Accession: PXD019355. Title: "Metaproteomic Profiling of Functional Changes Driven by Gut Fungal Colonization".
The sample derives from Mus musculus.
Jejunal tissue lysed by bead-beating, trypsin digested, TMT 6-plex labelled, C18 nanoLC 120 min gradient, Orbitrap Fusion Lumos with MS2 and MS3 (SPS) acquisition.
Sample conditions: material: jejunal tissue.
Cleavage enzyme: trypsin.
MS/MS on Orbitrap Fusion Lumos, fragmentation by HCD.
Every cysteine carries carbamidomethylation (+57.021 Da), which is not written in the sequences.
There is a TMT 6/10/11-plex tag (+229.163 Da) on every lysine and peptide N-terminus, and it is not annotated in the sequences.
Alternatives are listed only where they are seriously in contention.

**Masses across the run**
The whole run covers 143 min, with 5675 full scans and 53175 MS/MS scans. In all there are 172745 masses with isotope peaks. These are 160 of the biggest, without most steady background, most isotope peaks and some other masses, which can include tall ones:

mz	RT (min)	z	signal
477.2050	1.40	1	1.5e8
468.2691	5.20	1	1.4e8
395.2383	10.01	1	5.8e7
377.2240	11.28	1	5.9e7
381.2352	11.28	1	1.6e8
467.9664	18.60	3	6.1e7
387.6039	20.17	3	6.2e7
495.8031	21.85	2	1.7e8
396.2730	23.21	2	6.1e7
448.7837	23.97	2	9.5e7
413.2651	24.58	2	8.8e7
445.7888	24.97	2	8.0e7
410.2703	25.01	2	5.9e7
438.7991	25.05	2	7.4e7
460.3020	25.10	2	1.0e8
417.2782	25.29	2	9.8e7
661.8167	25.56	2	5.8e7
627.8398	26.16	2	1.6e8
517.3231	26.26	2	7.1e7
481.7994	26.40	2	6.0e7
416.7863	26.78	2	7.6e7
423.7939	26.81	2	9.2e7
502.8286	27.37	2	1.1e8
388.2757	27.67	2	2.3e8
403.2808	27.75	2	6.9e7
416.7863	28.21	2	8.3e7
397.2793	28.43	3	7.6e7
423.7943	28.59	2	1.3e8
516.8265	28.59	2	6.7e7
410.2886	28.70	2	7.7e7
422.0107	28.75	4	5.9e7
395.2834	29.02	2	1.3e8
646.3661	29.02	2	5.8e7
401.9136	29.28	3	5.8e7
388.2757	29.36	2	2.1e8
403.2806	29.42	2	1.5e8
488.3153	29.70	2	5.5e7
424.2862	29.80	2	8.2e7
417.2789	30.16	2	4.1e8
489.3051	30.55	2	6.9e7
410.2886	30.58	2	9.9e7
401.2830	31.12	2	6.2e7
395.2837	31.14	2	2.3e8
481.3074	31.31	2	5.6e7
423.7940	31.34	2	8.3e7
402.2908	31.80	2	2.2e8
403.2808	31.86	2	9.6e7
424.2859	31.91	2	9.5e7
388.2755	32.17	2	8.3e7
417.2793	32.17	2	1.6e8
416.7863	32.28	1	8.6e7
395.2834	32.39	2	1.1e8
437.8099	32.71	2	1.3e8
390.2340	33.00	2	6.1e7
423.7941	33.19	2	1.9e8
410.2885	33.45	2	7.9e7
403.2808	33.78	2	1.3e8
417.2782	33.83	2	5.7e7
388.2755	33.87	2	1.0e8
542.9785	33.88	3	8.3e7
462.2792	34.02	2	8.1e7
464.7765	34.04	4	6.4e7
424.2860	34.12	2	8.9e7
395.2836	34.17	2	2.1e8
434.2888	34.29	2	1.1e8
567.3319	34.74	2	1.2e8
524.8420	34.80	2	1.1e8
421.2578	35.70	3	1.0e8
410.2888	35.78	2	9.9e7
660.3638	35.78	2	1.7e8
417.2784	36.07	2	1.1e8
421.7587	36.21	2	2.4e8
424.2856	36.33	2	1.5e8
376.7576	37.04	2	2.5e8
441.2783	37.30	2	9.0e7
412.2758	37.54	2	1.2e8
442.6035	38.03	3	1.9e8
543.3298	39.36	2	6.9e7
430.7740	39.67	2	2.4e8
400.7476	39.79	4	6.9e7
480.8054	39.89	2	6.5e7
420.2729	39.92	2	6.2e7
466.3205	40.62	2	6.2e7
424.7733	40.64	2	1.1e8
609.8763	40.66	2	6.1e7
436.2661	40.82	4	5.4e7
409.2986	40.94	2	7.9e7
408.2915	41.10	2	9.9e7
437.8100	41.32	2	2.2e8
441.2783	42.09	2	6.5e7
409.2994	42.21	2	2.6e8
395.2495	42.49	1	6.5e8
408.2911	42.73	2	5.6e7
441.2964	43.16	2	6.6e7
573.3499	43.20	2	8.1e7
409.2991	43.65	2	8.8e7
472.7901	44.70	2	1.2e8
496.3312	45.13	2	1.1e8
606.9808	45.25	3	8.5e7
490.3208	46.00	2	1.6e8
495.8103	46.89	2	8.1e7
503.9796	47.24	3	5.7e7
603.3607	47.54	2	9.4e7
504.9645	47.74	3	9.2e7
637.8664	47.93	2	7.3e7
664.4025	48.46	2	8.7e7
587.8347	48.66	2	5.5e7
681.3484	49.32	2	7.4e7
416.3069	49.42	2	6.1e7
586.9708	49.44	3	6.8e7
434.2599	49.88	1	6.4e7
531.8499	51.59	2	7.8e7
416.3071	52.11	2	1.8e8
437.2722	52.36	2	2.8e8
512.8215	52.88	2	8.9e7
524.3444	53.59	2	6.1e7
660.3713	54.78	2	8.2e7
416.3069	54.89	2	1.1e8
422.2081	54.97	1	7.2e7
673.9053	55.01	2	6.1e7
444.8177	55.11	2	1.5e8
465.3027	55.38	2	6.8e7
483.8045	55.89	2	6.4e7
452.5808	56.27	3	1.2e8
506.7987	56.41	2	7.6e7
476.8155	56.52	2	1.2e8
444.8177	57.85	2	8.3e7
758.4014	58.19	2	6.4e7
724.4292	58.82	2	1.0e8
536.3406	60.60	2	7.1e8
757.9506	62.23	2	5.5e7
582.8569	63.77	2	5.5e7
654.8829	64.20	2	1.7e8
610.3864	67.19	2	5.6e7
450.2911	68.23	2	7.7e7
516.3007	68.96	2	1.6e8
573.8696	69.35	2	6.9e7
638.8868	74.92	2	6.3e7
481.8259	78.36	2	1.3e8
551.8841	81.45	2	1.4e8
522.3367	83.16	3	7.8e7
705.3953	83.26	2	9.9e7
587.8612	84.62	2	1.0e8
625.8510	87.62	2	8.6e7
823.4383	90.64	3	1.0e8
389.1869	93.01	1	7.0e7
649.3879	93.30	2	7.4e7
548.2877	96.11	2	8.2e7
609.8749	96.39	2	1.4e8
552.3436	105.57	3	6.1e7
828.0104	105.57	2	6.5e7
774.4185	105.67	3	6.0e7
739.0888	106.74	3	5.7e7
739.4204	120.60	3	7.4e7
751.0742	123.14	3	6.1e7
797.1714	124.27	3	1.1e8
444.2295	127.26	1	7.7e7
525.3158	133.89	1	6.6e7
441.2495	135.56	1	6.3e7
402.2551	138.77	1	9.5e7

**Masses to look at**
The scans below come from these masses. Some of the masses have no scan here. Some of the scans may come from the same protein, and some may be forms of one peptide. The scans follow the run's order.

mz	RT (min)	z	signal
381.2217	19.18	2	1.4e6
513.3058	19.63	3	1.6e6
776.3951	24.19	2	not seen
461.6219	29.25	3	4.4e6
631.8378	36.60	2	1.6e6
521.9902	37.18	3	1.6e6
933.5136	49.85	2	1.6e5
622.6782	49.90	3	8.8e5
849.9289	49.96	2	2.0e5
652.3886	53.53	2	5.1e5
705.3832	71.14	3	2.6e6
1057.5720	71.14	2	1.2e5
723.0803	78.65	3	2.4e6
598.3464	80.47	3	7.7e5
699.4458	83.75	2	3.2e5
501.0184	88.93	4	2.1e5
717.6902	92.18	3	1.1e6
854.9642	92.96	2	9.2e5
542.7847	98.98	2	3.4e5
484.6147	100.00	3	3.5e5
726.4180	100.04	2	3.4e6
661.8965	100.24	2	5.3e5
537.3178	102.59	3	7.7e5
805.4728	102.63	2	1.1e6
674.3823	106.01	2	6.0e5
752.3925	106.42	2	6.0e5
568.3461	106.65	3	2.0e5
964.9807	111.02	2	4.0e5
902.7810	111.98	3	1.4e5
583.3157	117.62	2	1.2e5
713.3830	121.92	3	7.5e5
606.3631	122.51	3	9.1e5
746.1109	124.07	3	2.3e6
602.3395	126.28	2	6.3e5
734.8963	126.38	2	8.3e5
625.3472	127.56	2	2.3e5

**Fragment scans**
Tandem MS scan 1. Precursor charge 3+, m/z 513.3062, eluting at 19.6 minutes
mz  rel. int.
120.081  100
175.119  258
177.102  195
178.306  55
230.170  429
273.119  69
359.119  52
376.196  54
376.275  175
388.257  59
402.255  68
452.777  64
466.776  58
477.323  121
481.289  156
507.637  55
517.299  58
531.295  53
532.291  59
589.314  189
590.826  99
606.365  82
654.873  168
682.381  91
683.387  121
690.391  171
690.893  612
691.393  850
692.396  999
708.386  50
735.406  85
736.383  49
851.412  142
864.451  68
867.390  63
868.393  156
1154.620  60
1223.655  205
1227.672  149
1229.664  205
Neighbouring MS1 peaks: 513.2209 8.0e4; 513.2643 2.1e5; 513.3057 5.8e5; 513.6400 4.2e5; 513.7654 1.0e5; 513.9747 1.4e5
Marked peaks:
* 376.28 = y_1
* 477.32 = y_2
* 606.37 = y_3
* 735.41 = y_4
* 864.45 = y_5
* 402.26 = b_3²⁺
* 466.78 = b_4²⁺
* 531.30 = b_5²⁺
* 230.17 = intact tag
Top candidate: SKEEETK [fairly high, 90%]
Source protein: Large ribosomal subunit protein eL19 (Rpl19, P84099)

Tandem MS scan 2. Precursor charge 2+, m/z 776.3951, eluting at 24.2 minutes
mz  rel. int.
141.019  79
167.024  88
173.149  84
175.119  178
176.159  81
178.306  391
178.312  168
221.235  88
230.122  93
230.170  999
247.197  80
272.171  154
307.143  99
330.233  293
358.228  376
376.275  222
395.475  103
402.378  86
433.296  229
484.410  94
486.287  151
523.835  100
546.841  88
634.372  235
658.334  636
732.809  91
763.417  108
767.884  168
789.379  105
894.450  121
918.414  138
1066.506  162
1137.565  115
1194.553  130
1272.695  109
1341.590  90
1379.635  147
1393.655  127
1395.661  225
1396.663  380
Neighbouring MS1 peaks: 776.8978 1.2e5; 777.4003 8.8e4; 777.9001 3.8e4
Marked peaks:
* 376.28 = y_1
* 433.30 = y_2
* 634.37 = y_4
* 763.42 = y_5
* 894.45 = y_6
* 1066.51 = y_8
* 1194.55 = y_9
* 358.23 = b_1
* 486.29 = b_2
* 658.33 = b_4
* 789.38 = b_5
* 918.41 = b_6
* 330.23 = a_1
* 767.88 = precursor-NH3²⁺
* 230.17 = intact tag
Top candidate: QQGDMESNGK [high, 99%]
Source protein: Glucose-6-phosphate isomerase (Gpi, P06745)

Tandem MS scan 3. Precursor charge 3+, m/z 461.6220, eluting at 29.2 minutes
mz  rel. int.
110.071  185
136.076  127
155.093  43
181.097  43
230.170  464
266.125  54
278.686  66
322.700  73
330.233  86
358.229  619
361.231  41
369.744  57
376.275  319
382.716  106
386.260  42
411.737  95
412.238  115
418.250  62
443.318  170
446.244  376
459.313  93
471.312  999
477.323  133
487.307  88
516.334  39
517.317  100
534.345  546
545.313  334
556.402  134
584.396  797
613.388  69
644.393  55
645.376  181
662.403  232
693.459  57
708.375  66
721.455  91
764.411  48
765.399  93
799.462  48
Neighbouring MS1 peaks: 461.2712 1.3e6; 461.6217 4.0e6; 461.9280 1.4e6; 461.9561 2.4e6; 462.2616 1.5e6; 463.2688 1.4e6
Marked peaks:
* 376.28 = y_1
* 477.32 = y_2
* 534.35 = y_3
* 662.40 = y_4
* 799.46 = y_5
* 358.23 = b_1
* 471.31 = b_2
* 584.40 = b_3
* 721.46 = b_4
* 361.23 = b_4²⁺
* 459.31 = y_2-H2O
* 516.33 = y_3-H2O
* 517.32 = y_3-NH3
* 644.39 = y_4-H2O
* 645.38 = y_4-NH3
* 322.70 = y_4-H2O²⁺
* 330.23 = a_1
* 443.32 = a_2
* 556.40 = a_3
* 693.46 = a_4
* 266.13 = int. HQ
* 110.07 = imm(H)
* 230.17 = intact tag
Top candidate: QLIHQGTK [high, 99%]
Source protein: Glucose-6-phosphate isomerase (Gpi, P06745)

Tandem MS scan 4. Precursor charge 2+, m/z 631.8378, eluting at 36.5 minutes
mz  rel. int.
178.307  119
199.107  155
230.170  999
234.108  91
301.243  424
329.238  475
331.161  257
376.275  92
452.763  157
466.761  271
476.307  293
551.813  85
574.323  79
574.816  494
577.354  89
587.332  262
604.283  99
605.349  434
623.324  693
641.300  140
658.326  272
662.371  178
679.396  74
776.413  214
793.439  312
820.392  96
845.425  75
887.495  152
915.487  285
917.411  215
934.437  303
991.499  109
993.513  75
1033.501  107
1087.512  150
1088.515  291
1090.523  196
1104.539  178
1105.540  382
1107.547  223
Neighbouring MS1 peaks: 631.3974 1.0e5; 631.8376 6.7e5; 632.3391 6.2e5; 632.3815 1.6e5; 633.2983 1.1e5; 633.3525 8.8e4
Marked peaks:
* 234.11 = y_2
* 331.16 = y_3
* 658.33 = y_6
* 934.44 = y_8
* 329.24 = b_1
* 476.31 = b_2
* 605.35 = b_3
* 662.37 = b_4
* 776.41 = b_5
* 466.76 = b_6²⁺
* 641.30 = y_6-NH3
* 917.41 = y_8-NH3
* 915.49 = b_6-NH3
* 301.24 = a_1
* 577.35 = a_3
* 623.32 = precursor-NH3²⁺
* 199.11 = int. PT
* 230.17 = intact tag
Top candidate: VFEGNRPTN [high, 99%]
Source protein: Glucose-6-phosphate isomerase (Gpi, P06745)

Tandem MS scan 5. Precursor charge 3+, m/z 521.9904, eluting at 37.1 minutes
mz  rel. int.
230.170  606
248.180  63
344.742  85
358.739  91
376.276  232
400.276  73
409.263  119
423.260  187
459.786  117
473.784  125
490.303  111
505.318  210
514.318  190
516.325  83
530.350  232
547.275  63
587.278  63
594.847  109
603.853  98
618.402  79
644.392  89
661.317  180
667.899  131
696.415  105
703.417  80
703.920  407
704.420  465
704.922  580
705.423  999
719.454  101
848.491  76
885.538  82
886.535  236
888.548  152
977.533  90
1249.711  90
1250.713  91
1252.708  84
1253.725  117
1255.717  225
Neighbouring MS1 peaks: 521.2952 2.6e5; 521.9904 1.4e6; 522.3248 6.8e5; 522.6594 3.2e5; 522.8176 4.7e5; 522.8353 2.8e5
Marked peaks:
* 376.28 = y_1
* 505.32 = y_2
* 618.40 = y_3
* 719.45 = y_4
* 848.49 = y_5
* 977.53 = y_6
* 358.74 = b_2²⁺
* 423.26 = b_3²⁺
* 473.78 = b_4²⁺
* 594.85 = b_6²⁺
* 230.17 = intact tag
Top candidate: KEETIEK [high, 99%]
Source protein: Large ribosomal subunit protein uL24 (Rpl26, P61255)

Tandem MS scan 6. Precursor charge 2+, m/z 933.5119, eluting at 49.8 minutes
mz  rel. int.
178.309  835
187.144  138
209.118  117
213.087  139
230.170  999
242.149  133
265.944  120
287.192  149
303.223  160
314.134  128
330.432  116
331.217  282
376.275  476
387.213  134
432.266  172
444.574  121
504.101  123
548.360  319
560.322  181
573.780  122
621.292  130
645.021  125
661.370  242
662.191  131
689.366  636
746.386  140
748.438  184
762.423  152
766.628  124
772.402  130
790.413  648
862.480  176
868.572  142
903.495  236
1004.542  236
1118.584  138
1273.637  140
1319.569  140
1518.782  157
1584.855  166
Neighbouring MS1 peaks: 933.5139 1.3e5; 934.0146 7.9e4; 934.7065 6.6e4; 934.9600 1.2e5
Marked peaks:
* 376.28 = y_1
* 548.36 = y_3
* 748.44 = y_5
* 862.48 = y_6
* 331.22 = b_1
* 432.27 = b_2
* 560.32 = b_3
* 689.37 = b_4
* 790.41 = b_5
* 903.50 = b_6
* 1004.54 = b_7
* 1118.58 = b_8
* 1518.78 = y_12-NH3
* 772.40 = b_5-H2O
* 303.22 = a_1
* 661.37 = a_4
* 762.42 = a_5
* 230.17 = intact tag
Top candidate: TTQETITNAETAK [high, 99%]
Source protein: Glucose-6-phosphate isomerase (Gpi, P06745)

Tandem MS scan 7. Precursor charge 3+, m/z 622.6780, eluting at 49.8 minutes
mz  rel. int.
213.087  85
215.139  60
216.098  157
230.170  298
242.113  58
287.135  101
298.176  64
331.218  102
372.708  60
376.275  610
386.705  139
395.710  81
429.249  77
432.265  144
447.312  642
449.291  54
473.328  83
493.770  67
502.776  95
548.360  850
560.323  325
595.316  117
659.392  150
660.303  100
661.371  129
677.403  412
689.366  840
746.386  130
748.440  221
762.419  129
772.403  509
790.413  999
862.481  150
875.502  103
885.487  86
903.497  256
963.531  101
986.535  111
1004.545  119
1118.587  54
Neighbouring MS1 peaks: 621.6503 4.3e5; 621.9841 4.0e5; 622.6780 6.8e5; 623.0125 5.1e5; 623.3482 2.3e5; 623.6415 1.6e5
Same neutral mass as scan 6, in a different charge state and at about the same time. Recurring here: that scan's b_5, b_6, b_7, b_8, y_1, y_3, y_5 and y_6.
Marked peaks:
* 376.28 = y_1
* 447.31 = y_2
* 548.36 = y_3
* 677.40 = y_4
* 748.44 = y_5
* 862.48 = y_6
* 963.53 = y_7
* 331.22 = b_1
* 432.27 = b_2
* 560.32 = b_3
* 689.37 = b_4
* 790.41 = b_5
* 903.50 = b_6
* 1004.55 = b_7
* 1118.59 = b_8
* 659.39 = y_4-H2O
* 772.40 = b_5-H2O
* 885.49 = b_6-H2O
* 986.54 = b_7-H2O
* 661.37 = a_4
* 762.42 = a_5
* 875.50 = a_6
* 215.14 = int. TI
* 216.10 = int. TN
* 287.14 = int. TNA
* 230.17 = intact tag
Top candidate: TTQETITNAETAK [high, 99%]
Source protein: Glucose-6-phosphate isomerase (Gpi, P06745)

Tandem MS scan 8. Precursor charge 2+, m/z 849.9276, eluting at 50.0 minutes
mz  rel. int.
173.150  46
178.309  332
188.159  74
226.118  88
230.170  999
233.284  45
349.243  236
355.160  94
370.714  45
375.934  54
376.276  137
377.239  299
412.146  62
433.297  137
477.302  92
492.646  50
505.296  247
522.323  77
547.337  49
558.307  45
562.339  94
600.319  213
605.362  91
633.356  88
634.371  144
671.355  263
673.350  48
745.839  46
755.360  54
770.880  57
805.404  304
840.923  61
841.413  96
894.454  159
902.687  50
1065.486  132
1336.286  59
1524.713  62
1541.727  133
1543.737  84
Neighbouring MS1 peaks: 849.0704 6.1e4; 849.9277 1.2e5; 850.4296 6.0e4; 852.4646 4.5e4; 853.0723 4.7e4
Relative to scan 2, the neutral mass is about 147.07 Da heavier. Shared peaks include scan 2's y_1, y_2, y_4 and y_6. Moved by the same mass: that scan's b_1 to 505.30 (b_2 here), b_2 to 633.36 (b_3 here), b_4 to 805.40 (b_5 here), b_6 to 1065.49 (b_7 here).
Marked peaks:
* 376.28 = y_1
* 433.30 = y_2
* 547.34 = y_3
* 634.37 = y_4
* 894.45 = y_6
* 377.24 = b_1
* 505.30 = b_2
* 633.36 = b_3
* 805.40 = b_5
* 1065.49 = b_7
* 673.35 = b_4-NH3
* 349.24 = a_1
* 477.30 = a_2
* 605.36 = a_3
* 840.92 = precursor-H2O²⁺
* 841.41 = precursor-NH3²⁺
* 230.17 = intact tag
Top candidate: FQQGDMESNGK [high, 99%]
Source protein: Glucose-6-phosphate isomerase (Gpi, P06745)

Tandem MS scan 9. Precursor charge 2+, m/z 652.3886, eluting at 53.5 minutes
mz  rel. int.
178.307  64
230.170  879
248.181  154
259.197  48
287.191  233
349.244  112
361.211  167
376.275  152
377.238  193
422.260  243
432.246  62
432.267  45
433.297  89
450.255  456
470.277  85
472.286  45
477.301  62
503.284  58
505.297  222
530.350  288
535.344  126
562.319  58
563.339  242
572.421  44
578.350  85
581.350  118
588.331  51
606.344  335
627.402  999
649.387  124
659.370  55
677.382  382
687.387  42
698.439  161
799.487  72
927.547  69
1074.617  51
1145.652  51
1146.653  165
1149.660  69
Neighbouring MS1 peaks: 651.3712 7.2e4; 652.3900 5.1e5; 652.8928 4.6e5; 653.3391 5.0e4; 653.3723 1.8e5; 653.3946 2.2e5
Marked peaks:
* 376.28 = y_1
* 433.30 = y_2
* 530.35 = y_3
* 627.40 = y_4
* 698.44 = y_5
* 799.49 = y_6
* 927.55 = y_7
* 377.24 = b_1
* 505.30 = b_2
* 606.34 = b_3
* 677.38 = b_4
* 588.33 = b_3-H2O
* 659.37 = b_4-H2O
* 349.24 = a_1
* 477.30 = a_2
* 578.35 = a_3
* 649.39 = a_4
* 230.17 = intact tag
Top candidate: FQTAPPGK [fairly high, 90%]
Source protein: Mitochondrial carnitine/acylcarnitine carrier protein (Slc25a20, Q9Z2Z6)

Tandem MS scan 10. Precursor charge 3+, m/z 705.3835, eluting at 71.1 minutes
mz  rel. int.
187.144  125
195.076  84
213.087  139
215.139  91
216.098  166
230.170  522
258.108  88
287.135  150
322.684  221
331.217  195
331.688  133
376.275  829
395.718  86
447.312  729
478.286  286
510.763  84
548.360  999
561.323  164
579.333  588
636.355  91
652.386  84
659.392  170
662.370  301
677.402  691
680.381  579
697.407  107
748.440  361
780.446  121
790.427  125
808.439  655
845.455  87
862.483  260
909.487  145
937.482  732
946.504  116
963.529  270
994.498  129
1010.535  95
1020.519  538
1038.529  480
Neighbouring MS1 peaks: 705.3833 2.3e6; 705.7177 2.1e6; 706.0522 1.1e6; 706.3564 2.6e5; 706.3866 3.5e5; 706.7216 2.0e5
Relative to scan 7, this peptide measures about 248.12 Da heavier. Shared peaks include scan 7's b_1, y_1, y_2, y_3, y_4, y_5, y_6 and y_7. Shifted by that mass: that scan's b_2 to 680.38 (b_4 here), b_3 to 808.44 (b_5 here), b_4 to 937.48 (b_6 here), b_5 to 1038.53 (b_7 here).
Marked peaks:
* 376.28 = y_1
* 447.31 = y_2
* 548.36 = y_3
* 677.40 = y_4
* 748.44 = y_5
* 862.48 = y_6
* 963.53 = y_7
* 331.22 = b_1
* 478.29 = b_2
* 579.33 = b_3
* 680.38 = b_4
* 808.44 = b_5
* 937.48 = b_6
* 1038.53 = b_7
* 659.39 = y_4-H2O
* 845.46 = y_6-NH3
* 946.50 = y_7-NH3
* 561.32 = b_3-H2O
* 662.37 = b_4-H2O
* 790.43 = b_5-H2O
* 1020.52 = b_7-H2O
* 652.39 = a_4
* 780.45 = a_5
* 909.49 = a_6
* 1010.54 = a_7
* 187.14 = int. TI-CO
* 215.14 = int. TI
* 216.10 = int. TN
* 258.11 = int. QE
* 287.14 = int. TNA
* 230.17 = intact tag
Top candidate: TFTTQETITNAETAK [high, 99%]
Source protein: Glucose-6-phosphate isomerase (Gpi, P06745)

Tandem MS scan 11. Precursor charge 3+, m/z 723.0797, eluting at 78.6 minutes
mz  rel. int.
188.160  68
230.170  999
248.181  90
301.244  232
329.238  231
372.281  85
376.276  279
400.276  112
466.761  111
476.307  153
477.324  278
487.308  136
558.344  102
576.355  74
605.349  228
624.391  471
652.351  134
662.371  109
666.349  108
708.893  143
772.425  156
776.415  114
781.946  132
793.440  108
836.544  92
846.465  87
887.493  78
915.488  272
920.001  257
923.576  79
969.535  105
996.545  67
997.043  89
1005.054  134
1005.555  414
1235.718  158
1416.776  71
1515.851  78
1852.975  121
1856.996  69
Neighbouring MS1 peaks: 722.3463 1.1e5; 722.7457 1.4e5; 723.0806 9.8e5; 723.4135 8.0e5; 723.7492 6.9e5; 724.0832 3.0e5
Relative to scan 4, this peptide measures about 904.56 Da heavier. Shared peaks include that scan's b_1, b_2, b_3, b_4, b_5 and b_6²⁺. Moved by the same mass: that scan's y_3 to 1235.72 (y_9 here).
Marked peaks:
* 376.28 = y_1
* 477.32 = y_2
* 624.39 = y_3
* 836.54 = y_5
* 923.58 = y_6
* 1235.72 = y_9
* 781.95 = y_12²⁺
* 846.47 = y_13²⁺
* 920.00 = y_14²⁺
* 329.24 = b_1
* 476.31 = b_2
* 605.35 = b_3
* 662.37 = b_4
* 776.42 = b_5
* 466.76 = b_6²⁺
* 666.35 = b_10²⁺
* 772.43 = b_12²⁺
* 915.49 = b_6-NH3
* 301.24 = a_1
* 230.17 = intact tag
Top candidate: VFEGNRPTNSIVFTK [high, 99%]
Source protein: Glucose-6-phosphate isomerase (Gpi, P06745)

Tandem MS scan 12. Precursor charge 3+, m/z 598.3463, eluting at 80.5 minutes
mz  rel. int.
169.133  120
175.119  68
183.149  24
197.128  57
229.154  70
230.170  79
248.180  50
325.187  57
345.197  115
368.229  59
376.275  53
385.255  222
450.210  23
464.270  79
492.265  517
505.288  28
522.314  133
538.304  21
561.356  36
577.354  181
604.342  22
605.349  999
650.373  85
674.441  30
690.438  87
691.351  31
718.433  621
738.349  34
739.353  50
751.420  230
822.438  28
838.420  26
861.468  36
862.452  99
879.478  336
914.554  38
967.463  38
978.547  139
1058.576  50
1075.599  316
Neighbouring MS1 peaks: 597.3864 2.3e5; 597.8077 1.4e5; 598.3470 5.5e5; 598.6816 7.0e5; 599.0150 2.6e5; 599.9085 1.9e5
Marked peaks:
* 175.12 = y_1
* 385.26 = y_3
* 522.31 = y_4
* 650.37 = y_5
* 751.42 = y_6
* 879.48 = y_7
* 978.55 = y_8
* 1075.60 = y_9
* 538.30 = y_9²⁺
* 345.20 = b_1
* 492.27 = b_2
* 605.35 = b_3
* 718.43 = b_4
* 914.55 = b_6
* 368.23 = y_3-NH3
* 505.29 = y_4-NH3
* 861.47 = y_7-H2O
* 862.45 = y_7-NH3
* 1058.58 = y_9-NH3
* 464.27 = a_2
* 577.35 = a_3
* 690.44 = a_4
* 169.13 = int. PV-CO
* 197.13 = int. PV
* 325.19 = int. PVQ
* 691.35 = int. PVQTQH
* 230.17 = intact tag
Top candidate: DFLIPVQTQHPIR [high, 99%]
Source protein: Glucose-6-phosphate isomerase (Gpi, P06745)

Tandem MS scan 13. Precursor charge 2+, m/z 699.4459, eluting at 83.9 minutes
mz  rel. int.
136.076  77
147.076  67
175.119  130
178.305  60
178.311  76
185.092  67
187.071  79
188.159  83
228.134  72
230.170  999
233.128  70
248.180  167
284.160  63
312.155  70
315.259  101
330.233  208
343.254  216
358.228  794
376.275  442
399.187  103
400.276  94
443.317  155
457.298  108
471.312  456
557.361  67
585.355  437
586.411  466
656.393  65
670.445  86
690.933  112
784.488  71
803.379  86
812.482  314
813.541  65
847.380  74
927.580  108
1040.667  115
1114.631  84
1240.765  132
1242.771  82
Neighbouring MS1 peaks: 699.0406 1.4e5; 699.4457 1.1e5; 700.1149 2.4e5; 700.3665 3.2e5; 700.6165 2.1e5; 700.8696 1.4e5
Marked peaks:
* 376.28 = y_1
* 586.41 = y_3
* 813.54 = y_5
* 927.58 = y_6
* 1040.67 = y_7
* 358.23 = b_1
* 471.31 = b_2
* 585.36 = b_3
* 812.48 = b_5
* 330.23 = a_1
* 443.32 = a_2
* 557.36 = a_3
* 784.49 = a_5
* 690.93 = precursor-NH3²⁺
* 228.13 = int. IN
* 230.17 = intact tag
Top candidate: QINLNPLK [high, 98%]
Source protein: Synaptophysin-like protein 1 (Sypl1, O09117)

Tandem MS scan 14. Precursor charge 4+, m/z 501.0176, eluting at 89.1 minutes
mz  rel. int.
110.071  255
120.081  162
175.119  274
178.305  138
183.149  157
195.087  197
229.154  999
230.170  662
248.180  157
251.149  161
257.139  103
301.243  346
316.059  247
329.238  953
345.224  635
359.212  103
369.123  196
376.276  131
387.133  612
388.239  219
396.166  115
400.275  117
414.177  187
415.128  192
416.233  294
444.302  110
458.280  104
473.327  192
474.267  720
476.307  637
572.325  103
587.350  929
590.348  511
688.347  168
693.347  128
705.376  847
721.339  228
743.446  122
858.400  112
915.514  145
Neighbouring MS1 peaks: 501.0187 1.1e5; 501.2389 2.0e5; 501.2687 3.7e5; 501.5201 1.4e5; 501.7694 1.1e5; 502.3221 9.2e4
Marked peaks:
* 229.15 = y_2
* 329.24 = b_1
* 476.31 = b_2
* 590.35 = b_3
* 705.38 = b_4
* 915.51 = b_6
* 688.35 = b_4-NH3
* 301.24 = a_1
* 195.09 = int. HG
* 251.15 = int. IH
* 396.17 = int. EFH-H2O
* 414.18 = int. EFH
* 110.07 = imm(H)
* 120.08 = imm(F)
* 230.17 = intact tag
Top candidate: VFNDPIHGHIEFHPL [high, 99%]
Source protein: Deoxynucleoside triphosphate triphosphohydrolase SAMHD1 (Samhd1, Q60710)

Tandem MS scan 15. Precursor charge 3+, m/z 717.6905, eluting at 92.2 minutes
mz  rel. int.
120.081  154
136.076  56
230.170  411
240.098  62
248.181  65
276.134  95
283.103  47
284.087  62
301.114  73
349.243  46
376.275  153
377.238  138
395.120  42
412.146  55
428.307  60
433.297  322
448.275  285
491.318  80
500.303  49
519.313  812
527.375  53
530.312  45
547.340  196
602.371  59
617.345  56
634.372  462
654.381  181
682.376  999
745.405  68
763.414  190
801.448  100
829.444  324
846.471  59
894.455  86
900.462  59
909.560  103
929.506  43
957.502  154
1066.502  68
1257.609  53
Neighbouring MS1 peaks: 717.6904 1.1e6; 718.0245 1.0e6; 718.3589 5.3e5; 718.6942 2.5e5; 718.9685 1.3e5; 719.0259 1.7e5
Against scan 8, the neutral mass is about 452.21 Da heavier. Recurring here: scan 8's b_1, y_1, y_2, y_3, y_4 and y_6. Shifted by that mass: scan 8's b_2 to 957.50 (b_6 here), b_5 to 1257.61 (b_9 here).
Marked peaks:
* 376.28 = y_1
* 433.30 = y_2
* 547.34 = y_3
* 634.37 = y_4
* 763.41 = y_5
* 894.46 = y_6
* 1066.50 = y_8
* 377.24 = b_1
* 448.28 = b_2
* 519.31 = b_3
* 682.38 = b_4
* 829.44 = b_5
* 957.50 = b_6
* 1257.61 = b_9
* 530.31 = y_3-NH3
* 617.35 = y_4-NH3
* 745.41 = y_5-H2O
* 349.24 = a_1
* 491.32 = a_3
* 654.38 = a_4
* 801.45 = a_5
* 929.51 = a_6
* 276.13 = int. FQ
* 301.11 = int. QGD
* 120.08 = imm(F)
* 136.08 = imm(Y)
* 230.17 = intact tag
Top candidate: FAAYFQQGDMESNGK [high, 99%]
Source protein: Glucose-6-phosphate isomerase (Gpi, P06745)

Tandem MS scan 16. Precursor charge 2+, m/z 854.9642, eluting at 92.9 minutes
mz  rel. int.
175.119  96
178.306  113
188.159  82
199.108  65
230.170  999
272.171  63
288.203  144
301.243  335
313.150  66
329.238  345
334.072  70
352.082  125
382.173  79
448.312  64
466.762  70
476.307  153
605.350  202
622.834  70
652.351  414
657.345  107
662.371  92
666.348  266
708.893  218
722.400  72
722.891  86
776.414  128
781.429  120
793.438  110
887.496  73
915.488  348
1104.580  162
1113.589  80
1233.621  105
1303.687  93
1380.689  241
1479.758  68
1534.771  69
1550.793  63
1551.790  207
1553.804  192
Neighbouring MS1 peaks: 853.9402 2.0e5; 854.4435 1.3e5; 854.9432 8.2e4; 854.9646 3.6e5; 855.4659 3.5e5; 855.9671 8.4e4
Compared with scan 4, the neutral mass is about 446.25 Da heavier. Recurring here: that scan's b_1, b_2, b_3, b_4, b_5 and b_6²⁺. Moved by the same mass: that scan's y_6 to 1104.58 (y_10 here), y_8 to 1380.69 (y_12 here).
Marked peaks:
* 1104.58 = y_10
* 1233.62 = y_11
* 1380.69 = y_12
* 329.24 = b_1
* 476.31 = b_2
* 605.35 = b_3
* 662.37 = b_4
* 776.41 = b_5
* 466.76 = b_6²⁺
* 622.83 = b_9²⁺
* 666.35 = b_10²⁺
* 722.89 = b_11²⁺
* 915.49 = b_6-NH3
* 1113.59 = b_8-NH3
* 657.35 = b_10-H2O²⁺
* 301.24 = a_1
* 448.31 = a_2
* 199.11 = int. PT
* 313.15 = int. PTN
* 230.17 = intact tag
Top candidate: VFEGNRPTNSIVF [high, 99%]
Source protein: Glucose-6-phosphate isomerase (Gpi, P06745)

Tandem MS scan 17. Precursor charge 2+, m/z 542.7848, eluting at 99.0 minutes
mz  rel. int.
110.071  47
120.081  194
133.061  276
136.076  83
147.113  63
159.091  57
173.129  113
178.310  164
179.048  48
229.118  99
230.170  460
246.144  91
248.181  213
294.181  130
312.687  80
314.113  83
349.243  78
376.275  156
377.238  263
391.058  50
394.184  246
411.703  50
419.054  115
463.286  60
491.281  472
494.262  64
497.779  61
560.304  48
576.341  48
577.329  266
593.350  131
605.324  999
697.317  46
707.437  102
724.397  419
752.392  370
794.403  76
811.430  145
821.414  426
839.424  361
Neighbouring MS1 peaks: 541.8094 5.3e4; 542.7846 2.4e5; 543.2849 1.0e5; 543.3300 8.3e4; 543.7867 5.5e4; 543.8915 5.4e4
Marked peaks:
* 133.06 = y_1
* 246.14 = y_2
* 377.24 = b_1
* 491.28 = b_2
* 605.32 = b_3
* 752.39 = b_4
* 839.42 = b_5
* 229.12 = y_2-NH3
* 821.41 = b_5-H2O
* 349.24 = a_1
* 463.29 = a_2
* 577.33 = a_3
* 724.40 = a_4
* 811.43 = a_5
* 120.08 = imm(F)
* 230.17 = intact tag
Top candidate: FNNFSLN [high, 99%]
Source protein: Glucose-6-phosphate isomerase (Gpi, P06745)

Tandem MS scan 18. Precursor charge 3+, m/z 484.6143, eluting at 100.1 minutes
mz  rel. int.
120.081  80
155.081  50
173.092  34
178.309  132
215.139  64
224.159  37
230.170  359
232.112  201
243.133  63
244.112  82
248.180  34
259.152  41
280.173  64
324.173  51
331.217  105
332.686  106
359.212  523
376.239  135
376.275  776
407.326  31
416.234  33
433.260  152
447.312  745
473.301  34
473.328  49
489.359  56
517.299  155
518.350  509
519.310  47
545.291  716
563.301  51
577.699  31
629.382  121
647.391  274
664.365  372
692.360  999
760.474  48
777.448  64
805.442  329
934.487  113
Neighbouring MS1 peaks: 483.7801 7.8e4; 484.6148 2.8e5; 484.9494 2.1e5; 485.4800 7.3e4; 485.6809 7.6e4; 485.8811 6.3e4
Marked peaks:
* 376.28 = y_1
* 447.31 = y_2
* 224.16 = y_2²⁺
* 518.35 = y_3
* 647.39 = y_4
* 760.47 = y_5
* 359.21 = b_1
* 545.29 = b_2
* 692.36 = b_3
* 805.44 = b_4
* 934.49 = b_5
* 629.38 = y_4-H2O
* 331.22 = a_1
* 517.30 = a_2
* 664.37 = a_3
* 777.45 = a_4
* 215.14 = int. LE-CO
* 243.13 = int. LE
* 120.08 = imm(F)
* 230.17 = intact tag
Top candidate: EWFLEAAK [high, 99%]
Source protein: Glucose-6-phosphate isomerase (Gpi, P06745)

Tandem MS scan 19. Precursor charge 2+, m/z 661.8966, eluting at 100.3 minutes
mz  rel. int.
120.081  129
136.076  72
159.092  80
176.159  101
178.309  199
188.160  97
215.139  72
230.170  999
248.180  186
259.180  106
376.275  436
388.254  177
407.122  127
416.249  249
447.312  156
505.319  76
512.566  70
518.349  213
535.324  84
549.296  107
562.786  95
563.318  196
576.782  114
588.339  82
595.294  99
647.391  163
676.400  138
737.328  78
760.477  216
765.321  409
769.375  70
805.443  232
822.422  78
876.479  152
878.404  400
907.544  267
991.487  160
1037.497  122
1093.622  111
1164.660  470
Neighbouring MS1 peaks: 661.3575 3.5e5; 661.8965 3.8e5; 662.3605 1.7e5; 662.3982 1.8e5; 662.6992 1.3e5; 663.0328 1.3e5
Against scan 18, this peptide measures about 129.04 Da lighter. Recurring here: scan 18's y_1, y_2, y_3, y_4 and y_5. Shifted by that mass: scan 18's b_2 to 416.25 (b_1 here), b_3 to 563.32 (b_2 here), b_4 to 676.40 (b_3 here), b_5 to 805.44 (b_4 here).
Marked peaks:
* 376.28 = y_1
* 447.31 = y_2
* 518.35 = y_3
* 647.39 = y_4
* 760.48 = y_5
* 907.54 = y_6
* 416.25 = b_1
* 563.32 = b_2
* 676.40 = b_3
* 805.44 = b_4
* 876.48 = b_5
* 388.25 = a_1
* 535.32 = a_2
* 120.08 = imm(F)
* 159.09 = imm(W)
* 230.17 = intact tag
Top candidate: WFLEAAK [high, 99%]
Source protein: Glucose-6-phosphate isomerase (Gpi, P06745)

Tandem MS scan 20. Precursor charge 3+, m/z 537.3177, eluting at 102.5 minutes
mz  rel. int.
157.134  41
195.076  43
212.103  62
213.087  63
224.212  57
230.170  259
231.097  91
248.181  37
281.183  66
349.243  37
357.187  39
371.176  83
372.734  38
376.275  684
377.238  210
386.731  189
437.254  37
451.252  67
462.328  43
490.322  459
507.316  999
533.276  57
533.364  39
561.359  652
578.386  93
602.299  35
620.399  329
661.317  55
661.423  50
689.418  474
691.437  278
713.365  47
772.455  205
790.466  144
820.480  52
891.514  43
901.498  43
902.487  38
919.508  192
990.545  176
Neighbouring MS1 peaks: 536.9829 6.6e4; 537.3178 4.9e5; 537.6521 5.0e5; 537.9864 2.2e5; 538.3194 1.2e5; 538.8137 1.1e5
Marked peaks:
* 376.28 = y_1
* 507.32 = y_2
* 620.40 = y_3
* 691.44 = y_4
* 820.48 = y_5
* 377.24 = b_1
* 490.32 = b_2
* 561.36 = b_3
* 689.42 = b_4
* 790.47 = b_5
* 919.51 = b_6
* 990.55 = b_7
* 772.46 = b_5-H2O
* 901.50 = b_6-H2O
* 902.49 = b_6-NH3
* 349.24 = a_1
* 462.33 = a_2
* 533.36 = a_3
* 661.42 = a_4
* 891.51 = a_6
* 213.09 = int. TE-H2O
* 231.10 = int. TE
* 230.17 = intact tag
Top candidate: FLAQTEALMK [high, 99%]
Source protein: Glucose-6-phosphate isomerase (Gpi, P06745)

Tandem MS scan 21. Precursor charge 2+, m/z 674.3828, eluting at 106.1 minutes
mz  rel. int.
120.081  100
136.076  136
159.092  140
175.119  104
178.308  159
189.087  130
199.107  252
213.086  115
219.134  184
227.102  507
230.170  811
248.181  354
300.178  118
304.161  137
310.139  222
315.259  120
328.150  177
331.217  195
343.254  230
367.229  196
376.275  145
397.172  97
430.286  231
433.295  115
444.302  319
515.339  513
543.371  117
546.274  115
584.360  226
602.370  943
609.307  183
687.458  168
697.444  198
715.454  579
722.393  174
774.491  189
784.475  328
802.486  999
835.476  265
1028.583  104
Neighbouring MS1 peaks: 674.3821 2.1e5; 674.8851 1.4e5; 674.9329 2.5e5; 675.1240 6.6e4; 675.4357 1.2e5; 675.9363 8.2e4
Marked peaks:
* 219.13 = y_2
* 546.27 = y_5
* 331.22 = b_1
* 444.30 = b_2
* 515.34 = b_3
* 602.37 = b_4
* 715.45 = b_5
* 802.49 = b_6
* 1028.58 = b_8
* 584.36 = b_4-H2O
* 697.44 = b_5-H2O
* 784.48 = b_6-H2O
* 687.46 = a_5
* 774.49 = a_6
* 189.09 = int. TS
* 199.11 = int. PE-CO
* 227.10 = int. PE
* 310.14 = int. PET-H2O
* 328.15 = int. PET
* 230.17 = intact tag
Top candidate: TLASLSPETSL [high, 99%]
Source protein: Glucose-6-phosphate isomerase (Gpi, P06745)

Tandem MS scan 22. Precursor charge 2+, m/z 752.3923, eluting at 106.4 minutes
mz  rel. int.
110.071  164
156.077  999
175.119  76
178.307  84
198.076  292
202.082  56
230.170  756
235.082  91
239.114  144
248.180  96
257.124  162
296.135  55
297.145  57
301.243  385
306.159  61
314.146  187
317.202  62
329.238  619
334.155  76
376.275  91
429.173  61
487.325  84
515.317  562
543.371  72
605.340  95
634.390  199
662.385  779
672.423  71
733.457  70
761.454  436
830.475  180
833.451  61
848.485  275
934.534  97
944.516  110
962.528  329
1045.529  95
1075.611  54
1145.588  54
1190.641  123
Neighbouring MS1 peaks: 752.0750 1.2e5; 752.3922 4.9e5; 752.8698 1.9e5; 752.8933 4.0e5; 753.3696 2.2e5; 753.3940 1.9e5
Marked peaks:
* 156.08 = y_1
* 257.12 = y_2
* 314.15 = y_3
* 429.17 = y_4
* 329.24 = b_1
* 515.32 = b_2
* 662.39 = b_3
* 761.45 = b_4
* 848.49 = b_5
* 962.53 = b_6
* 1075.61 = b_7
* 1190.64 = b_8
* 239.11 = y_2-H2O
* 296.14 = y_3-H2O
* 830.48 = b_5-H2O
* 944.52 = b_6-H2O
* 301.24 = a_1
* 487.33 = a_2
* 634.39 = a_3
* 733.46 = a_4
* 934.53 = a_6
* 202.08 = int. SN
* 306.16 = int. WF-CO
* 334.16 = int. WF
* 110.07 = imm(H)
* 230.17 = intact tag
Top candidate: VWFVSNIDGTH [high, 99%]
Source protein: Glucose-6-phosphate isomerase (Gpi, P06745)

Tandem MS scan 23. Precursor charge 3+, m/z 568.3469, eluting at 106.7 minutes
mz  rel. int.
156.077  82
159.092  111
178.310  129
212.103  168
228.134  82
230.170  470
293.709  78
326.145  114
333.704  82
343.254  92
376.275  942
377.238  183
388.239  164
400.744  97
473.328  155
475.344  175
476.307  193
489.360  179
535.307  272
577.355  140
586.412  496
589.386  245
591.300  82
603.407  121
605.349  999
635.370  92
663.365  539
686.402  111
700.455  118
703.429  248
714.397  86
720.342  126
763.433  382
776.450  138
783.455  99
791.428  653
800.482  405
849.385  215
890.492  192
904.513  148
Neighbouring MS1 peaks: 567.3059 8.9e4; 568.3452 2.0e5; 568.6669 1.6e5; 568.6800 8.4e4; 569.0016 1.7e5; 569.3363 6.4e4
Relative to scan 13, this peptide measures about 305.14 Da heavier. The peaks in common include that scan's y_1 and y_3. Shifted by that mass: scan 13's b_1 to 663.37 (b_4 here), b_2 to 776.45 (b_5 here), b_3 to 890.49 (b_6 here).
Marked peaks:
* 376.28 = y_1
* 489.36 = y_2
* 586.41 = y_3
* 293.71 = y_3²⁺
* 700.46 = y_4
* 388.24 = b_2
* 535.31 = b_3
* 663.37 = b_4
* 776.45 = b_5
* 890.49 = b_6
* 635.37 = a_4
* 230.17 = intact tag
Top candidate: SAFQINLNPLK [high, 99%]
Source protein: Synaptophysin-like protein 1 (Sypl1, O09117)

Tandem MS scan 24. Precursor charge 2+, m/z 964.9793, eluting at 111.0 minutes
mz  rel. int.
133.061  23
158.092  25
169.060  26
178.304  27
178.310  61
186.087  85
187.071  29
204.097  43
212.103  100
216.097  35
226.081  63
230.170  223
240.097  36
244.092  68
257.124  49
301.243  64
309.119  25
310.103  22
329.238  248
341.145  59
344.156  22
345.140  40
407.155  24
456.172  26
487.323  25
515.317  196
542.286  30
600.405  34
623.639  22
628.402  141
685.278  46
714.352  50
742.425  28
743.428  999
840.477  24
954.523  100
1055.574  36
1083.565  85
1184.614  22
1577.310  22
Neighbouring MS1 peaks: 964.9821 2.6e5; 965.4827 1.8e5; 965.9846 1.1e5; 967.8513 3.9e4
Marked peaks:
* 133.06 = y_1
* 204.10 = y_2
* 329.24 = b_1
* 515.32 = b_2
* 628.40 = b_3
* 743.43 = b_4
* 840.48 = b_5
* 954.52 = b_6
* 1083.57 = b_7
* 1184.61 = b_8
* 186.09 = y_2-H2O
* 187.07 = y_2-NH3
* 301.24 = a_1
* 487.32 = a_2
* 600.41 = a_3
* 1055.57 = a_7
* 212.10 = int. PN
* 216.10 = int. TN
* 226.08 = int. NE-H2O
* 244.09 = int. NE
* 257.12 = int. ANA
* 341.15 = int. PNE
* 345.14 = int. NET
* 456.17 = int. DPNE
* 685.28 = int. PNETNE
* 230.17 = intact tag
Top candidate: VWLDPNETNEIANAN [high, 99%]
Source protein: Large ribosomal subunit protein eL19 (Rpl19, P84099)

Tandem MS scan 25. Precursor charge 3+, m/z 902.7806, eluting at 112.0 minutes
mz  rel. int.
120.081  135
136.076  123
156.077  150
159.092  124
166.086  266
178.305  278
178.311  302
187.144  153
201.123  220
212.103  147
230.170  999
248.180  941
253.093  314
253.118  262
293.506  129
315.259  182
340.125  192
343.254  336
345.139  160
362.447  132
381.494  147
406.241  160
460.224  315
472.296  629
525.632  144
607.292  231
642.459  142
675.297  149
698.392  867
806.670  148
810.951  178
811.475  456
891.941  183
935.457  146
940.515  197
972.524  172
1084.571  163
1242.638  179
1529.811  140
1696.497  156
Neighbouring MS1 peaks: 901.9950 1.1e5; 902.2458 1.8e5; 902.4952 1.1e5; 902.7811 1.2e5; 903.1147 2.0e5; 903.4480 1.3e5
Marked peaks:
* 166.09 = y_1
* 253.12 = y_2
* 343.25 = b_1
* 472.30 = b_2
* 698.39 = b_4
* 811.48 = b_5
* 940.52 = b_6
* 1084.57 = b_8
* 1242.64 = b_10
* 315.26 = a_1
* 340.13 = int. SHD
* 120.08 = imm(F)
* 230.17 = intact tag
Top candidate: IEPELEGSSAVTSHDSSTNGLISF [fairly high, 90%]
Source protein: Glucose-6-phosphate isomerase (Gpi, P06745)

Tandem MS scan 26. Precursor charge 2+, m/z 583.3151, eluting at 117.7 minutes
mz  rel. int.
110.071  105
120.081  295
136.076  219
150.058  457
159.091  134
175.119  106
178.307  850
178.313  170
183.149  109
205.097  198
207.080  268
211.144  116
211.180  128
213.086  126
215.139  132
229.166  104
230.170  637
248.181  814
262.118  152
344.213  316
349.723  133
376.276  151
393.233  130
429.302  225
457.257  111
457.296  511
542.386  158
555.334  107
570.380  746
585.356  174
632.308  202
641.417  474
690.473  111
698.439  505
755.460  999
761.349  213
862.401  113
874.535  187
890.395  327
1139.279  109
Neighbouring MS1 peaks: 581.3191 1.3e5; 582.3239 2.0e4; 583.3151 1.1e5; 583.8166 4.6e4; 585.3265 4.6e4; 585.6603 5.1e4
Marked peaks:
* 150.06 = y_1
* 207.08 = y_2
* 344.21 = b_1
* 457.30 = b_2
* 570.38 = b_3
* 641.42 = b_4
* 698.44 = b_5
* 755.46 = b_6
* 429.30 = a_2
* 542.39 = a_3
* 205.10 = int. GF
* 262.12 = int. GGF
* 120.08 = imm(F)
* 230.17 = intact tag
Top candidate: NLLAGGFGGM [high, 99%]
Source protein: Mitochondrial carnitine/acylcarnitine carrier protein (Slc25a20, Q9Z2Z6)

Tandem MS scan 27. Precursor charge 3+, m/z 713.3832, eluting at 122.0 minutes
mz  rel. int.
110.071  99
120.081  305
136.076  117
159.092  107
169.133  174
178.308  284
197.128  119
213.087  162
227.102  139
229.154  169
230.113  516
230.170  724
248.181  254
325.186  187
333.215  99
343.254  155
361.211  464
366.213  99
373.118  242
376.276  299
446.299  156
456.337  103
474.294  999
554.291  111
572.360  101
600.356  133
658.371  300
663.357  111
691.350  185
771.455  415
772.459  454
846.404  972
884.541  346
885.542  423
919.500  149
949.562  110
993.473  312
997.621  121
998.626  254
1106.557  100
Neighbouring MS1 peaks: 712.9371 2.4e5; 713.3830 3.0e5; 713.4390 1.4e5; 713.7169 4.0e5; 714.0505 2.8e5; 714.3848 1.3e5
Marked peaks:
* 229.15 = y_2
* 366.21 = y_3
* 919.50 = y_8
* 361.21 = b_1
* 474.29 = b_2
* 846.40 = b_5
* 993.47 = b_6
* 1106.56 = b_7
* 333.22 = a_1
* 446.30 = a_2
* 325.19 = int. PVQ
* 373.12 = int. PCD
* 554.29 = int. PVQTQ
* 691.35 = int. PVQTQH
* 110.07 = imm(H)
* 120.08 = imm(F)
* 230.17 = intact tag
Top candidate: MIPCDFLIPVQTQHPI [high, 99%]
Source protein: Glucose-6-phosphate isomerase (Gpi, P06745)

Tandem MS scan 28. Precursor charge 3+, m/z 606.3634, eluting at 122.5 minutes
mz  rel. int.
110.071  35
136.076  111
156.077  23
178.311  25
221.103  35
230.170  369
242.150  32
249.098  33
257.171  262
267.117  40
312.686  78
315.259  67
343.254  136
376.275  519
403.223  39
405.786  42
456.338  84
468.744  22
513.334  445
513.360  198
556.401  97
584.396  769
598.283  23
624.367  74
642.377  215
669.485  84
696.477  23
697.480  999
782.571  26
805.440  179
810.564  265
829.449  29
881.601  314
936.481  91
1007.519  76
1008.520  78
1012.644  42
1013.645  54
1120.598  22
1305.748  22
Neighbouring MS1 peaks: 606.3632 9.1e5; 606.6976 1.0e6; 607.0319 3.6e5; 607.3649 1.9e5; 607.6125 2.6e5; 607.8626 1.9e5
Marked peaks:
* 376.28 = y_1
* 513.33 = y_2
* 257.17 = y_2²⁺
* 642.38 = y_3
* 805.44 = y_4
* 403.22 = y_4²⁺
* 936.48 = y_5
* 468.74 = y_5²⁺
* 1007.52 = y_6
* 1120.60 = y_7
* 343.25 = b_1
* 456.34 = b_2
* 513.36 = b_3
* 584.40 = b_4
* 697.48 = b_5
* 810.56 = b_6
* 881.60 = b_7
* 1012.64 = b_8
* 624.37 = y_3-H2O
* 312.69 = y_3-H2O²⁺
* 315.26 = a_1
* 556.40 = a_4
* 669.49 = a_5
* 782.57 = a_6
* 242.15 = int. LGA
* 110.07 = imm(H)
* 136.08 = imm(Y)
* 230.17 = intact tag
* 1008.52 = y_6 iso1
Top candidate: ILGALIAMYEHK [high, 99%]
Source protein: Glucose-6-phosphate isomerase (Gpi, P06745)

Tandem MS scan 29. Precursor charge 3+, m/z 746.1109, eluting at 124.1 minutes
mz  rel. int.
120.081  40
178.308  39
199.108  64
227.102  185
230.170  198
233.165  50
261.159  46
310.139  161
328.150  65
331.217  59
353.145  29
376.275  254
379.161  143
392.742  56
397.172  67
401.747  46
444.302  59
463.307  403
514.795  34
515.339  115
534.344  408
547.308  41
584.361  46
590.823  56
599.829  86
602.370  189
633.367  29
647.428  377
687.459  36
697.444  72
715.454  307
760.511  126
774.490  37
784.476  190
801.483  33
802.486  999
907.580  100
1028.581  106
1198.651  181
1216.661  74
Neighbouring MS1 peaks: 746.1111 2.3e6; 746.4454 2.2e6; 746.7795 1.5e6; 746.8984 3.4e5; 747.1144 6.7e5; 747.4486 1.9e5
Against scan 21, this peptide measures about 888.56 Da heavier. Shared peaks include that scan's b_1, b_2, b_3, b_4, b_5, b_6 and b_8.
Marked peaks:
* 376.28 = y_1
* 463.31 = y_2
* 534.34 = y_3
* 647.43 = y_4
* 760.51 = y_5
* 907.58 = y_6
* 331.22 = b_1
* 444.30 = b_2
* 515.34 = b_3
* 602.37 = b_4
* 715.45 = b_5
* 802.49 = b_6
* 1028.58 = b_8
* 1216.66 = b_10
* 584.36 = b_4-H2O
* 697.44 = b_5-H2O
* 784.48 = b_6-H2O
* 1198.65 = b_10-H2O
* 687.46 = a_5
* 774.49 = a_6
* 199.11 = int. PE-CO
* 227.10 = int. PE
* 233.17 = int. LF-CO
* 261.16 = int. LF
* 310.14 = int. PET-H2O
* 328.15 = int. PET
* 120.08 = imm(F)
* 230.17 = intact tag
Top candidate: TLASLSPETSLFIIASK [high, 99%]
Source protein: Glucose-6-phosphate isomerase (Gpi, P06745)

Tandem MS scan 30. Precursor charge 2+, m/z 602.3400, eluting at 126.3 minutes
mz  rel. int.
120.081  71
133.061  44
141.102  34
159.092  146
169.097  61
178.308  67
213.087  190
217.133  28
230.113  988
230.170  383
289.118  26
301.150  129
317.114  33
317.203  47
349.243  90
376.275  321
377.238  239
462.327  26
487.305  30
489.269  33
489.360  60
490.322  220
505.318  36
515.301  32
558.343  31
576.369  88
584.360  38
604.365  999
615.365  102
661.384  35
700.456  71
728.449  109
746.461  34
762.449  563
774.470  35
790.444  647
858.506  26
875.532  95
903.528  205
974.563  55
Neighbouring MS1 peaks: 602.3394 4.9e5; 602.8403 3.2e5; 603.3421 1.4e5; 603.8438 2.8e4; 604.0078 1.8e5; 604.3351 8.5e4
Marked peaks:
* 133.06 = y_1
* 230.11 = y_2
* 301.15 = y_3
* 377.24 = b_1
* 490.32 = b_2
* 604.37 = b_3
* 790.44 = b_4
* 903.53 = b_5
* 974.56 = b_6
* 213.09 = y_2-NH3
* 349.24 = a_1
* 462.33 = a_2
* 576.37 = a_3
* 762.45 = a_4
* 875.53 = a_5
* 141.10 = int. AP-CO
* 169.10 = int. AP
* 120.08 = imm(F)
* 159.09 = imm(W)
* 230.17 = intact tag
Top candidate: FLNWIAPN [high, 99%]
Source protein: Mitochondrial carnitine/acylcarnitine carrier protein (Slc25a20, Q9Z2Z6)

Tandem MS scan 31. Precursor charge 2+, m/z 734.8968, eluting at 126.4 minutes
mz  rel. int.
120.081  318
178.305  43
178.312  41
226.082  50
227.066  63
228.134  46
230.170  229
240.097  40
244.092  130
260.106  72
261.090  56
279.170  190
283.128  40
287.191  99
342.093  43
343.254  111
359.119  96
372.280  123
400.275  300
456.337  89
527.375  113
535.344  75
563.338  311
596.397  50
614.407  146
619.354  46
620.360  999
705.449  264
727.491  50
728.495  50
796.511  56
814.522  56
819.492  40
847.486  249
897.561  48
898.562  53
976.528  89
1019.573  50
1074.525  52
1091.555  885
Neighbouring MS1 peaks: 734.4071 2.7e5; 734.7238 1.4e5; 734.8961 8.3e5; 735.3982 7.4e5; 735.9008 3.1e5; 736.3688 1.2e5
Marked peaks: no ion series assigned
Top candidate: no reliable match

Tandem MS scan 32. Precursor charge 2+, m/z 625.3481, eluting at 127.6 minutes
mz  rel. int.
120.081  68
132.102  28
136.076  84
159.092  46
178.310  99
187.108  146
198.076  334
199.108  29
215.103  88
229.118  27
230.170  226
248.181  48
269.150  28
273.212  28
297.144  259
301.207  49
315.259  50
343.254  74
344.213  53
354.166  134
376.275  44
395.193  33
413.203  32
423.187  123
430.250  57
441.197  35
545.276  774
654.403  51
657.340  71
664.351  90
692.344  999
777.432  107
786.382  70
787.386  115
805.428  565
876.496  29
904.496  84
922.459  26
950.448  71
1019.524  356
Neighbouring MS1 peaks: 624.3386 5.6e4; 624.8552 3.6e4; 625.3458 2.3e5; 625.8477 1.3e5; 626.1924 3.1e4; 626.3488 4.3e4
Marked peaks:
* 132.10 = y_1
* 301.21 = b_1
* 430.25 = b_2
* 545.28 = b_3
* 692.34 = b_4
* 805.43 = b_5
* 904.50 = b_6
* 1019.52 = b_7
* 273.21 = a_1
* 664.35 = a_4
* 777.43 = a_5
* 876.50 = a_6
* 187.11 = int. VD-CO
* 215.10 = int. VD
* 120.08 = imm(F)
* 230.17 = intact tag
Top candidate: AEDFIVDVI [high, 99%]
Source protein: Deoxynucleoside triphosphate triphosphohydrolase SAMHD1 (Samhd1, Q60710)

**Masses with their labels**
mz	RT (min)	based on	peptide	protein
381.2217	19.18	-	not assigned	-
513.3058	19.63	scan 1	SKEEETK	Rpl19
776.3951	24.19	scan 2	QQGDMESNGK	Gpi
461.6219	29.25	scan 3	QLIHQGTK	Gpi
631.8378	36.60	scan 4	VFEGNRPTN	Gpi
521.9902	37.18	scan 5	KEETIEK	Rpl26
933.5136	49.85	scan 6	TTQETITNAETAK	Gpi
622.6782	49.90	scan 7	TTQETITNAETAK	Gpi
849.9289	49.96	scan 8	FQQGDMESNGK	Gpi
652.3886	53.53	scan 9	FQTAPPGK	Slc25a20
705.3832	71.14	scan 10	TFTTQETITNAETAK	Gpi
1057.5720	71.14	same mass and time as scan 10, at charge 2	TFTTQETITNAETAK	Gpi
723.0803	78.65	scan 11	VFEGNRPTNSIVFTK	Gpi
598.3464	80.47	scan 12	DFLIPVQTQHPIR	Gpi
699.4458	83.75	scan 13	QINLNPLK	Sypl1
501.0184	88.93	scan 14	VFNDPIHGHIEFHPL	Samhd1
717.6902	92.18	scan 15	FAAYFQQGDMESNGK	Gpi
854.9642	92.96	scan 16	VFEGNRPTNSIVF	Gpi
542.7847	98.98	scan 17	FNNFSLN	Gpi
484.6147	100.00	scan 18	EWFLEAAK	Gpi
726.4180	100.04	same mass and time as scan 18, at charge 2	EWFLEAAK	Gpi
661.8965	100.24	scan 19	WFLEAAK	Gpi
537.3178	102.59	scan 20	FLAQTEALMK	Gpi
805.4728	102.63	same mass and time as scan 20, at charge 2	FLAQTEALMK	Gpi
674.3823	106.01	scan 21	TLASLSPETSL	Gpi
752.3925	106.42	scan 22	VWFVSNIDGTH	Gpi
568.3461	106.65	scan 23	SAFQINLNPLK	Sypl1
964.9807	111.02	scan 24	VWLDPNETNEIANAN	Rpl19
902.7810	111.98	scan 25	IEPELEGSSAVTSHDSSTNGLISF	Gpi
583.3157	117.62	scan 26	NLLAGGFGGM	Slc25a20
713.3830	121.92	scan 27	MIPCDFLIPVQTQHPI	Gpi
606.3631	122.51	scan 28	ILGALIAMYEHK	Gpi
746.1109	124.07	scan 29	TLASLSPETSLFIIASK	Gpi
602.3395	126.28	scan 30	FLNWIAPN	Slc25a20
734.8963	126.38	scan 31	not assigned	-
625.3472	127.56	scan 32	AEDFIVDVI	Samhd1

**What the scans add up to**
- Scans 1 and 24: 2 peptides of Large ribosomal subunit protein eL19 (Rpl19, P84099). These scans cover residues 22-36 and 189-195 of its 196 residues.
- Scans 2, 3, 4, 6, 7, 8, 10, 11, 12, 15, 16, 17, 18, 19, 20, 21, 22, 25, 27, 28 and 29: 20 peptides of Glucose-6-phosphate isomerase (Gpi, P06745). These scans cover residues 37-43, 181-191, 195-234, 348-362, 393-417, 429-438, 467-481, 486-497 and 525-548 of its 558 residues.
- Scans 9, 26 and 30: 3 peptides of Mitochondrial carnitine/acylcarnitine carrier protein (Slc25a20, Q9Z2Z6). These scans cover residues 13-22, 237-244 and 293-300 of its 301 residues.
- Scans 13 and 23: 2 peptides of Synaptophysin-like protein 1 (Sypl1, O09117). These scans cover residues 20-30 of its 261 residues.
- Scans 14 and 32: 2 peptides of Deoxynucleoside triphosphate triphosphohydrolase SAMHD1 (Samhd1, Q60710). These scans cover residues 149-163 and 537-545 of its 658 residues.